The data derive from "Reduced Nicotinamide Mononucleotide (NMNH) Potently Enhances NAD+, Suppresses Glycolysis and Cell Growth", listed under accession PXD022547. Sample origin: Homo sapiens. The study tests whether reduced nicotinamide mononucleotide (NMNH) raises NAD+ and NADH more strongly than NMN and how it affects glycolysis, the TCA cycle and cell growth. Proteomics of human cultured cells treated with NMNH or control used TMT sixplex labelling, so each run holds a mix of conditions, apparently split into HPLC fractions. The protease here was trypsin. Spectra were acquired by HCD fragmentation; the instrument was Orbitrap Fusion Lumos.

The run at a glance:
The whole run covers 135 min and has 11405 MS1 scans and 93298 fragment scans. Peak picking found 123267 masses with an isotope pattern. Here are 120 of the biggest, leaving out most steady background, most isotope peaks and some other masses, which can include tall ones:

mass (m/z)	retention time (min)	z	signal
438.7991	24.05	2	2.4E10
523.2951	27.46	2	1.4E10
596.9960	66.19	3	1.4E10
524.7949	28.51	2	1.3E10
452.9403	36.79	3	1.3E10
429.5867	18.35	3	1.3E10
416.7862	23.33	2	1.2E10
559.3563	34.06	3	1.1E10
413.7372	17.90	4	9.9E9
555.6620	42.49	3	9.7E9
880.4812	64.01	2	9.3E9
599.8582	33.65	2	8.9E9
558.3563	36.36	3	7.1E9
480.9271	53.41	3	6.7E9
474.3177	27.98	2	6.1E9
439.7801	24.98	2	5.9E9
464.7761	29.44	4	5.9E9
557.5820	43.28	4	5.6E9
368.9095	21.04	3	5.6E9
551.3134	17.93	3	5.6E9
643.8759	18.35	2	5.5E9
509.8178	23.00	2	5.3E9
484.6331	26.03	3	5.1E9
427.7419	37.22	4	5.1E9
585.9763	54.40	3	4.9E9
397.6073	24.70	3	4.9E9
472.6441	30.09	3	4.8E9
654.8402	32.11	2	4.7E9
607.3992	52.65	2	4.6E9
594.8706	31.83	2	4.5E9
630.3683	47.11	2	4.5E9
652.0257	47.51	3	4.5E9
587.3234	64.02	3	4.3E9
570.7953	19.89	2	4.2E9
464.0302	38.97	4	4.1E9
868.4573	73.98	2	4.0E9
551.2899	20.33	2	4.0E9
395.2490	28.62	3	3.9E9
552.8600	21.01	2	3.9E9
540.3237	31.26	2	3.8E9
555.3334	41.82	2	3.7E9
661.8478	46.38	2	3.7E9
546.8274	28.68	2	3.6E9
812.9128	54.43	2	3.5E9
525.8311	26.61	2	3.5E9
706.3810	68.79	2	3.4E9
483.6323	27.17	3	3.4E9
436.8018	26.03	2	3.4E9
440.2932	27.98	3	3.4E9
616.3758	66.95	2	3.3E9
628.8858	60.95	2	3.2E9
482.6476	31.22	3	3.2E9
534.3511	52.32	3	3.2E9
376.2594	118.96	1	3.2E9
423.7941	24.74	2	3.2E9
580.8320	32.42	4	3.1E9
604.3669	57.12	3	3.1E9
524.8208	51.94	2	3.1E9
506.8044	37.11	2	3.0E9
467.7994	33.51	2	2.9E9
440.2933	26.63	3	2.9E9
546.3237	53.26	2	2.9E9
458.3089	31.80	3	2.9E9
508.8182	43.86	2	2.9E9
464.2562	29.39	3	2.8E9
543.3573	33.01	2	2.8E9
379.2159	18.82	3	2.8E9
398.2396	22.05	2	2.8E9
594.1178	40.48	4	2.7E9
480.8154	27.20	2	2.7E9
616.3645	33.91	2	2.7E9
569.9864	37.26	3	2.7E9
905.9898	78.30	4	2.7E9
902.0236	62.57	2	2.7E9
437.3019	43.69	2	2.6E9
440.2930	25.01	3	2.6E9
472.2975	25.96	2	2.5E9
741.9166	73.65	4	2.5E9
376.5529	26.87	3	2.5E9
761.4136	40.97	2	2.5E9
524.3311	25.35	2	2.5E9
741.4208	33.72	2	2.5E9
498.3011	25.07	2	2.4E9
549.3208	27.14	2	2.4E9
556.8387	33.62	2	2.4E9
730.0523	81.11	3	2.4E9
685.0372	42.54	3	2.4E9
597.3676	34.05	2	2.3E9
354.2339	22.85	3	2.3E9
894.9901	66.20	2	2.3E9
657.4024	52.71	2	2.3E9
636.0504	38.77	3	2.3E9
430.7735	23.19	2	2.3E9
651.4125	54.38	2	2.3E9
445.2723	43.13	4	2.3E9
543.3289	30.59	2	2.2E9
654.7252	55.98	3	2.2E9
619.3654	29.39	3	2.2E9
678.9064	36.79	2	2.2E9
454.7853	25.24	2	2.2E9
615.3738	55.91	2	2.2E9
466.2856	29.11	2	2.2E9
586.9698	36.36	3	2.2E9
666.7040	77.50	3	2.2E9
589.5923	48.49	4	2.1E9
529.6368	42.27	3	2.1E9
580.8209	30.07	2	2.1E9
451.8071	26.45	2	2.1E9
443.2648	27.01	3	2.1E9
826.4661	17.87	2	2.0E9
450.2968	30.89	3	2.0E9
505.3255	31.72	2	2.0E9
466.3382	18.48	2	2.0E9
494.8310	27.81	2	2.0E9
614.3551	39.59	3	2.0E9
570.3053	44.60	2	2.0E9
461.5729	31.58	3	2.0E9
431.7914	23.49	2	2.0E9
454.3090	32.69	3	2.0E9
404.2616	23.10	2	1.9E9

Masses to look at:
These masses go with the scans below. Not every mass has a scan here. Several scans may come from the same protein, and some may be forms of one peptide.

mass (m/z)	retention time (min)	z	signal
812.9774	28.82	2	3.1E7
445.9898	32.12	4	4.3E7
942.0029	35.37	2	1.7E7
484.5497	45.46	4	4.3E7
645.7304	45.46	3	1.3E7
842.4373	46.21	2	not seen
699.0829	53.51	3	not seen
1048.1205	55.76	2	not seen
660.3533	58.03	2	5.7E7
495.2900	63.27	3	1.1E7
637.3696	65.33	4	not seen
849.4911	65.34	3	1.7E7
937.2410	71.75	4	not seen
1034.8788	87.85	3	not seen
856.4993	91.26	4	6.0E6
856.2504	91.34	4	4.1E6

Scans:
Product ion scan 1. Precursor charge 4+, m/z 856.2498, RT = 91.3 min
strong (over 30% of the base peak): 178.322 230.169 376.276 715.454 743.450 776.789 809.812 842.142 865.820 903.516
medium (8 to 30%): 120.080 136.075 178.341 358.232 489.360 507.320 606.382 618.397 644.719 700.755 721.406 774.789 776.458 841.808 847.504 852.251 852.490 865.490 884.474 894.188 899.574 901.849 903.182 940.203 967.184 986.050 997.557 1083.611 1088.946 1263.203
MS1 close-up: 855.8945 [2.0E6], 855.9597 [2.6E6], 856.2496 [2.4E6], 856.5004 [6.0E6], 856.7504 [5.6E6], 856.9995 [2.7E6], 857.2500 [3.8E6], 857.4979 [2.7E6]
Putative peptide: (tmt)-NLGIGK(tmt)VSSFEEK(tmt)MISDAIPELK(tmt) [probable]
What each peak is: y4 at 715.454, b18+++ iso1 at 865.820, intact tag at 230.169, b19+++ iso1 at 903.516, y1 at 376.276, b17+++ at 841.808, b18+++ at 865.490, imm F at 120.080, b19+++ at 903.182, y6 at 899.574, y2 at 489.360, y4++ at 358.232, y3 at 618.397

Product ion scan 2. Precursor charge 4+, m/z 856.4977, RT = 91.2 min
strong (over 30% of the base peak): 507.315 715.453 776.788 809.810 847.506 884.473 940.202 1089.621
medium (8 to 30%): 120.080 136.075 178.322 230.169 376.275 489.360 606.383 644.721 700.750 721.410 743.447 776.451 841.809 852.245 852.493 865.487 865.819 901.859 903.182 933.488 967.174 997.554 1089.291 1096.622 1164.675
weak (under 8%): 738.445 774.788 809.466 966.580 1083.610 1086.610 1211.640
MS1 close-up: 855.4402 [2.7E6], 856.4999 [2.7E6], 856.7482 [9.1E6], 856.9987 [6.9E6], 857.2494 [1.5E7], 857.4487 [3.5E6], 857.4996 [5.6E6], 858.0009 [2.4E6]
Putative peptide: (tmt)-NLGIGK(tmt)VSSFEEK(tmt)MISDAIPELK(tmt) isolated at M+1 [uncertain] / (tmt)-N(deam)LGIGK(tmt)VSSFEEK(tmt)MISDAIPELK(tmt) [outside chance]
The 1 Da shift has two readings: isotope or deamidation.
What each peak is (first sequence): y4 at 715.453, intact tag at 230.169, y1 at 376.275, b18+++ iso1 at 865.819, b17+++ at 841.809, b18+++ at 865.487, b19+++ at 903.182, imm F at 120.080, y2 at 489.360

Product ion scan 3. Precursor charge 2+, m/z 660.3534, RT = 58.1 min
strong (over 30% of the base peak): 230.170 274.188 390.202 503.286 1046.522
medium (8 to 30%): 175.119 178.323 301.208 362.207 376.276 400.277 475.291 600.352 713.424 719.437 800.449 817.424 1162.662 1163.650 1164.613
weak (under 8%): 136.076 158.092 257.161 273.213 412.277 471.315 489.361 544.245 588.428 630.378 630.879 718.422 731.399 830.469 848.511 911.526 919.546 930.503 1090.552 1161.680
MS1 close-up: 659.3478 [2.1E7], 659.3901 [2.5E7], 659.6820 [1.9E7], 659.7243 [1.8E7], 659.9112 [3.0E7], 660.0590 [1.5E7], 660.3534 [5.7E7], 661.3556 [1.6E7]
Putative peptide: (tmt)-C(cam)LPLSMDVR [secure]
What each peak is: y2 at 274.188, b7 at 1046.522, intact tag at 230.170, b1 at 390.202, b2 at 503.286, y1 at 175.119, y7 at 817.424, b4 at 713.424, a2 at 475.291, a1 at 362.207, b5 at 800.449, y2-NH3 at 257.161, y8 at 930.503, int. PLSMD at 544.245, y1-NH3 at 158.092

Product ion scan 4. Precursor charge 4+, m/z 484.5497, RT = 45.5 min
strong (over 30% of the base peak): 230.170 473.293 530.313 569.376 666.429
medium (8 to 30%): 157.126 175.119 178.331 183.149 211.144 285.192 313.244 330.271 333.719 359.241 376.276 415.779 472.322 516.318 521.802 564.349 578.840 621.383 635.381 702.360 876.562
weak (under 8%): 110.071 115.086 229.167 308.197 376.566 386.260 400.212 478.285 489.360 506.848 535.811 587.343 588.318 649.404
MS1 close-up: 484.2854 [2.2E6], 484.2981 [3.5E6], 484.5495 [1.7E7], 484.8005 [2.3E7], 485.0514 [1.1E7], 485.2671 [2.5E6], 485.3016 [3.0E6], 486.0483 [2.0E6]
Putative peptide: NDK(tmt)DK(tmt)PLPPLLAR [secure]
What each peak is: intact tag at 230.170, y6 at 666.429, y5 at 569.376, b5++ at 530.313, int. DK(tmt) at 473.293, y6++ at 333.719, int. PL-CO at 183.149, b4 at 702.360, b7++ at 635.381, b6++ at 578.840, y8 at 876.562, y4 at 472.322, y1 at 175.119, int. PL at 211.144, y5++ at 285.192, b5-NH3++ at 521.802, y3 at 359.241, y6-NH3 at 649.404, int. DK(tmt)D at 588.318, int. PLP at 308.197

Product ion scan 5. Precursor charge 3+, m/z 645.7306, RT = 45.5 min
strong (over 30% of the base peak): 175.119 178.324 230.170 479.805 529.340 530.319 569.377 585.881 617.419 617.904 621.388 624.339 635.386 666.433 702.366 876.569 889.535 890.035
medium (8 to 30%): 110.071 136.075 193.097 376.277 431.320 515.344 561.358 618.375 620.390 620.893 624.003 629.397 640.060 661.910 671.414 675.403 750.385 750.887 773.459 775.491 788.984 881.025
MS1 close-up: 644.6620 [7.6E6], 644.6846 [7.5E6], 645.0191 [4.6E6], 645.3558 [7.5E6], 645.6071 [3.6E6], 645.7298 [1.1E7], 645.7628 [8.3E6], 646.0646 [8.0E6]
Same neutral mass as scan 4, at another charge and at about the same time. The peaks in common include scan 4's b4, b5++, b7++, y1, y5, y6 and y8.
Putative peptide: NDK(tmt)DK(tmt)PLPPLLAR [secure]
What each peak is: y9++ at 617.419, intact tag at 230.170, b4 at 702.366, y1 at 175.119, y5 at 569.377, b7++ at 635.386, y6 at 666.433, y8 at 876.569, b5++ at 530.319, parent-NH3+++ at 640.060, b12++ at 881.025, b10++ at 788.984, b8-NH3++ at 675.403

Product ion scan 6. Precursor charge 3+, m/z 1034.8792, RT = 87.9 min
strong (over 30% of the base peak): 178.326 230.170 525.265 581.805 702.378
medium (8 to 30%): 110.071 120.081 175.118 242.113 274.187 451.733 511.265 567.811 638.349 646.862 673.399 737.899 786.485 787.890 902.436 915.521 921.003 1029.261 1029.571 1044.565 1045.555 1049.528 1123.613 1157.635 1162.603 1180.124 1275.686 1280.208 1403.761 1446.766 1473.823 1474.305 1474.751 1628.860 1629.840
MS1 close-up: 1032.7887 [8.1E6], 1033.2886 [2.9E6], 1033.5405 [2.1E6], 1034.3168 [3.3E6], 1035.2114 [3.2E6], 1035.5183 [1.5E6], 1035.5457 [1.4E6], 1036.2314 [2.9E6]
Putative peptide: (tmt)-RGDESQFLLQAPGSTELEELTVQVAR [secure]
What each peak is: b8++ at 581.805, b10++ at 702.378, b7++ at 525.265, intact tag at 230.170, b9++ at 638.349, b11++ at 737.899, b9 at 1275.686, b7 at 1049.528, y8 at 915.521, b13 at 1628.860, y1 at 175.118, y13 at 1474.751, imm F at 120.081, y9 at 1044.565, b6++ at 451.733, y10 at 1157.635, b10 at 1403.761, y6 at 673.399, b8 at 1162.603, y7 at 786.485, int. PGS at 242.113

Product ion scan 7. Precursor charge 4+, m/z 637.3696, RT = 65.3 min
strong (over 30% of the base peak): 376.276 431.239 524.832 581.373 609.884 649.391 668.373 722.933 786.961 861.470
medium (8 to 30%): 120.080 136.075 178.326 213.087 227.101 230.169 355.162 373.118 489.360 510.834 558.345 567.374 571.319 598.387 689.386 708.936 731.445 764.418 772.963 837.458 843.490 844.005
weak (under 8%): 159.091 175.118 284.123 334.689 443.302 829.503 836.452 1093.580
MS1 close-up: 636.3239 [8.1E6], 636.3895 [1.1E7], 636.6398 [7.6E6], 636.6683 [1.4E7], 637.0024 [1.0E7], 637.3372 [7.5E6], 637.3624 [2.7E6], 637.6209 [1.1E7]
Putative peptide: (tmt)-AAVK(tmt)GYLGPEQLPDC(cam)LK(tmt) [secure]
What each peak is: b8++ at 609.884, y5 at 861.470, b11++ at 786.961, b7++ at 581.373, b10++ at 722.933, b6++ at 524.832, y1 at 376.276, y3 at 649.391, y5++ at 431.239, intact tag at 230.169, y4 at 764.418, y2 at 489.360, int. PD at 213.087, int. PDC(cam) at 373.118, int. PE at 227.101, int. PEQ at 355.162, imm Y at 136.075, b5++ at 443.302, int. GPE at 284.123

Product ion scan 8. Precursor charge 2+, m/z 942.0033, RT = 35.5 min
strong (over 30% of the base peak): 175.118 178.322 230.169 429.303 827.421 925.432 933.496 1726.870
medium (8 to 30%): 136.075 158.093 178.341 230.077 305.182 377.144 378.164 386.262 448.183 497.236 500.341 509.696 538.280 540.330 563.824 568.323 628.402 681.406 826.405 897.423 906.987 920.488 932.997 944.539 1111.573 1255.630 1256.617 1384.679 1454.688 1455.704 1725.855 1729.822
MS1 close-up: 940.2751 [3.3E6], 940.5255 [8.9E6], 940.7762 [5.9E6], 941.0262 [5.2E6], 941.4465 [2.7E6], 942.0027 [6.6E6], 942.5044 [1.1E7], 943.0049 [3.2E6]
Putative peptide: AK(tmt)AGAGSATLSMAYAGAR [favoured]
What each peak is: y1 at 175.118, intact tag at 230.169, b2 at 429.303, parent-NH3++ at 933.496, imm Y at 136.075, b11-H2O++ at 563.824, b3 at 500.341, y16 at 1454.688, parent-H2O++ at 932.997, b4-NH3 at 540.330, y1-NH3 at 158.093, b9 at 944.539, y13 at 1255.630, y11 at 1111.573, b5 at 628.402

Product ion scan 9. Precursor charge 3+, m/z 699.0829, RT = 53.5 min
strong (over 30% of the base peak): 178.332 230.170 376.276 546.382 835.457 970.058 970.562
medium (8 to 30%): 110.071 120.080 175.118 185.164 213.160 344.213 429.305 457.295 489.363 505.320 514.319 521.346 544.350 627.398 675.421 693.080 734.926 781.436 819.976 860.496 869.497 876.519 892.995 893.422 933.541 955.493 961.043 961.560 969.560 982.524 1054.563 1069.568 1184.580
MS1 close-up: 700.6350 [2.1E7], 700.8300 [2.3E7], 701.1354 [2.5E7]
Putative peptide: (tmt)-NLGIGK(tmt)VSSFEEK(tmt) [secure]
What each peak is: intact tag at 230.170, y1 at 376.276, b1 at 344.213, y6 at 955.493, imm F at 120.080, y11++ at 819.976, b6++ at 521.346, y12++ at 876.519, y2 at 505.320, y4 at 781.436, y7 at 1054.563, y9++ at 734.926, b4 at 627.398, b3 at 514.319, parent-H2O+++ at 693.080, a2 at 429.305, b2 at 457.295, b12++ at 860.496

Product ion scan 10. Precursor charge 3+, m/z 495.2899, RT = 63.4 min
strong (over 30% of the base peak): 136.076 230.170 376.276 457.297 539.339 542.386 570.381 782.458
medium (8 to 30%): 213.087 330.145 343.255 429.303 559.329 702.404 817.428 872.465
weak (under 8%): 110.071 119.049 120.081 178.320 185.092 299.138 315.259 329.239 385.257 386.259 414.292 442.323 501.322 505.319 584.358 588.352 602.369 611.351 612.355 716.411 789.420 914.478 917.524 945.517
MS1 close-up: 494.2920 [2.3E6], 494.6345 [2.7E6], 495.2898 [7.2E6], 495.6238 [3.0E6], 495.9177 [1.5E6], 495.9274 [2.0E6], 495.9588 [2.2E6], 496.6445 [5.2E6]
Putative peptide: (tmt)-LNLPDYYK(tmt) [secure]
What each peak is: y1 at 376.276, b2 at 457.297, imm Y at 136.076, b5 at 782.458, y2 at 539.339, b3 at 570.381, intact tag at 230.170, a3 at 542.386, y3 at 702.404, int. PD at 213.087, y4 at 817.428, b1 at 343.255, a2 at 429.303, a1 at 315.259, int. PD-CO at 185.092, b6 at 945.517, y5 at 914.478, a6 at 917.524

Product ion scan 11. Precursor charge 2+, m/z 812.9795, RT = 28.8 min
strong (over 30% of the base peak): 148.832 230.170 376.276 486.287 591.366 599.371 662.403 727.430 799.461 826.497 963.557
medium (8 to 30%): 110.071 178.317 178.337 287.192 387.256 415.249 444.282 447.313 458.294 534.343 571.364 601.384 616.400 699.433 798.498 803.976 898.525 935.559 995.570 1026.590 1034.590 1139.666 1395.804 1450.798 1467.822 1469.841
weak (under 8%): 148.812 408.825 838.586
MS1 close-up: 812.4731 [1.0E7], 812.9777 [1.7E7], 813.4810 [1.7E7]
Putative peptide: (tmt)-GQALQVHAGSAK(tmt) [secure]
What each peak is: b5 at 727.430, y6 at 799.461, intact tag at 230.170, b6 at 826.497, y5 at 662.403, y4 at 591.366, b4 at 599.371, b3 at 486.287, b7 at 963.557, y1 at 376.276, b2 at 415.249, y7 at 898.525, y8 at 1026.590, a3 at 458.294, parent-H2O++ at 803.976, b8 at 1034.590, a2 at 387.256, y2 at 447.313, a5 at 699.433, a6 at 798.498, y3 at 534.343, a7 at 935.559, y9 at 1139.666, imm H at 110.071, b1 at 287.192

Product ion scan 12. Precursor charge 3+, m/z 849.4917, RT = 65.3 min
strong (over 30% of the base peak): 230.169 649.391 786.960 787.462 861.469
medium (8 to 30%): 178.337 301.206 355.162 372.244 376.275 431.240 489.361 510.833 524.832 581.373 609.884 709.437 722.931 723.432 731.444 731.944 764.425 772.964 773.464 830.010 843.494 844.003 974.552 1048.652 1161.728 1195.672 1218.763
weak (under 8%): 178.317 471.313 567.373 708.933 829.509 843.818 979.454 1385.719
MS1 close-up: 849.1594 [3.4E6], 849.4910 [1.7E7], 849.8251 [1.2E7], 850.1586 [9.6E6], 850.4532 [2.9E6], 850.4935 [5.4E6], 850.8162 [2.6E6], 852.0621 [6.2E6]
Same neutral mass as scan 7, in a different charge state and at about the same time. The peaks in common include that scan's b10++, b11++, y1, y2, y3, y4, y5 and y5++.
Putative peptide: (tmt)-AAVK(tmt)GYLGPEQLPDC(cam)LK(tmt) [secure]
What each peak is: y5 at 861.469, b11++ iso1 at 787.462, b11++ at 786.960, intact tag at 230.169, y3 at 649.391, b6++ at 524.832, y1 at 376.275, b10++ iso1 at 723.432, b10++ at 722.931, b7++ at 581.373, b8++ at 609.884, b12++ iso1 at 844.003, b12++ at 843.494, y4 at 764.425, y6 at 974.552, y5++ at 431.240, y2 at 489.361, b1 at 301.206, b6 at 1048.652, int. PEQ at 355.162, b7 at 1161.728, b8 at 1218.763, b2 at 372.244, y10 at 1385.719, b3 at 471.313, parent-NH3+++ at 843.818

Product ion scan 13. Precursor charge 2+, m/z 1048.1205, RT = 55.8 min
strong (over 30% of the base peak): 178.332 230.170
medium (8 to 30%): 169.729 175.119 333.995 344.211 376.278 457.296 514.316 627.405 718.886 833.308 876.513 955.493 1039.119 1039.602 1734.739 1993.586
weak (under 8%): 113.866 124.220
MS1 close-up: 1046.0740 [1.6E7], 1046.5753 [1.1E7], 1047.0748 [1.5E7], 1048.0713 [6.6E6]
The same neutral mass as scan 9, in a different charge state, but 2 min later. The peaks in common include that scan's b1, b2, b3, b4, y1, y6 and y12++.
Putative peptide: (tmt)-NLGIGK(tmt)VSSFEEK(tmt) [secure]
What each peak is: intact tag at 230.170, y6 at 955.493, parent-H2O++ at 1039.119, b2 at 457.296, b3 at 514.316, parent-NH3++ at 1039.602, y1 at 376.278, y12++ at 876.513, b1 at 344.211, b4 at 627.405

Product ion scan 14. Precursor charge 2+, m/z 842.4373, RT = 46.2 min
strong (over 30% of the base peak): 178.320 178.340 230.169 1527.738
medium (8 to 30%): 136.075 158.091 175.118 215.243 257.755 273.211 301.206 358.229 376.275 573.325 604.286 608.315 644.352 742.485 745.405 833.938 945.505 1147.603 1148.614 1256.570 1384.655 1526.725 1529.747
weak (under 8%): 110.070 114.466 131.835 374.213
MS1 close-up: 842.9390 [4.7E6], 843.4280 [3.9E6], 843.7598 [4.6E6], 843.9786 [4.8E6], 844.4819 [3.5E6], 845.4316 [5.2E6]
Putative peptide: (tmt)-AGAGSATLSMAYAGAR [secure]
What each peak is: intact tag at 230.169, y1 at 175.118, a1 at 273.211, b1 at 301.206, b6 at 644.352, b9 at 945.505, b7 at 745.405, parent-NH3++ at 833.938, imm Y at 136.075, b11 iso1 at 1148.614, b5 at 573.325, b11 at 1147.603, y6 at 608.315, b2 at 358.229, y1-NH3 at 158.091, y4 at 374.213

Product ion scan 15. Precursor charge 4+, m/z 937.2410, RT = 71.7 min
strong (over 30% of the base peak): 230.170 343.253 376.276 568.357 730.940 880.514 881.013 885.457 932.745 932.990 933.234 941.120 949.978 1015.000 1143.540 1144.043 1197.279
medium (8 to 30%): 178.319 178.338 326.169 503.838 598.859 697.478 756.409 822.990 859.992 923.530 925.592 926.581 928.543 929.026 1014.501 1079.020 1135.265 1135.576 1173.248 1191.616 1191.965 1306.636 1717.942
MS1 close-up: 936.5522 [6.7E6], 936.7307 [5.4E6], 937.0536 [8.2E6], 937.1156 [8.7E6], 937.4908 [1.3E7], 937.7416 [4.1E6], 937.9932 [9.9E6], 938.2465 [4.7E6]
Putative peptide: (tmt)-LLQIIDRDGEEEEEEEEPLDESSVK(tmt)K(tmt) [secure]
What each peak is: y9++ at 730.940, intact tag at 230.170, y6++ at 568.357, b17++ iso1 at 1144.043, parent-NH3++++ at 932.990, b14++ at 949.978, parent-NH3++++ iso1 at 933.234, y1 at 376.276, b1 at 343.253, b17++ at 1143.540, b15++ iso1 at 1015.000, parent-H2O++++ at 932.745, y20+++ at 941.120, b13++ at 885.457, y5++ at 503.838, b4 at 697.478, b6 at 925.592, b15++ at 1014.501, b16++ at 1079.020, b8++ at 598.859, b11++ at 756.409, y11++ at 859.992, int. PLD at 326.169

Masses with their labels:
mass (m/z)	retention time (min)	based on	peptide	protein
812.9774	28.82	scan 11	(tmt)-GQALQVHAGSAK(tmt)	DECR2
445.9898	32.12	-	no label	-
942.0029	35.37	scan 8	AK(tmt)AGAGSATLSMAYAGAR (uncertain)	MDH2, if the peptide is right
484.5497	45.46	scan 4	NDK(tmt)DK(tmt)PLPPLLAR	CHD4
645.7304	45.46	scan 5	NDK(tmt)DK(tmt)PLPPLLAR	CHD4
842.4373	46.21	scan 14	(tmt)-AGAGSATLSMAYAGAR	MDH2
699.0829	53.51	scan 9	(tmt)-NLGIGK(tmt)VSSFEEK(tmt)	MDH2
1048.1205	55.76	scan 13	(tmt)-NLGIGK(tmt)VSSFEEK(tmt)	MDH2
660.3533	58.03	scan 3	(tmt)-C(cam)LPLSMDVR	DECR2
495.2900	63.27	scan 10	(tmt)-LNLPDYYK(tmt)	BRD4
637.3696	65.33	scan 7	(tmt)-AAVK(tmt)GYLGPEQLPDC(cam)LK(tmt)	MDH2
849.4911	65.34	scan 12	(tmt)-AAVK(tmt)GYLGPEQLPDC(cam)LK(tmt)	MDH2
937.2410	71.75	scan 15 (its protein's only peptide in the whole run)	(tmt)-LLQIIDRDGEEEEEEEEPLDESSVK(tmt)K(tmt)	CTNNBL1 (rests on one peptide)
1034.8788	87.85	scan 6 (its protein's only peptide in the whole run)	(tmt)-RGDESQFLLQAPGSTELEELTVQVAR	CFAP298 (rests on one peptide)
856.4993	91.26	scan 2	(tmt)-NLGIGK(tmt)VSSFEEK(tmt)MISDAIPELK(tmt) isolated at M+1 (only a guess)	MDH2, if the peptide is right
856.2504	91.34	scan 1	(tmt)-NLGIGK(tmt)VSSFEEK(tmt)MISDAIPELK(tmt)	MDH2

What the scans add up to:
- Scans 1, 7, 9, 12, 13 and 14: 4 peptides of Malate dehydrogenase, mitochondrial (MDH2, P40926). These scans cover residues 75-91, 242-257 and 302-324 of its 338 residues. Scans 2 and 8 may belong here too.
- Scans 3 and 11: 2 peptides of Peroxisomal 2,4-dienoyl-CoA reductase [(3E)-enoyl-CoA-producing] (DECR2, Q9NUI1). These scans cover residues 80-88 and 171-182 of its 292 residues.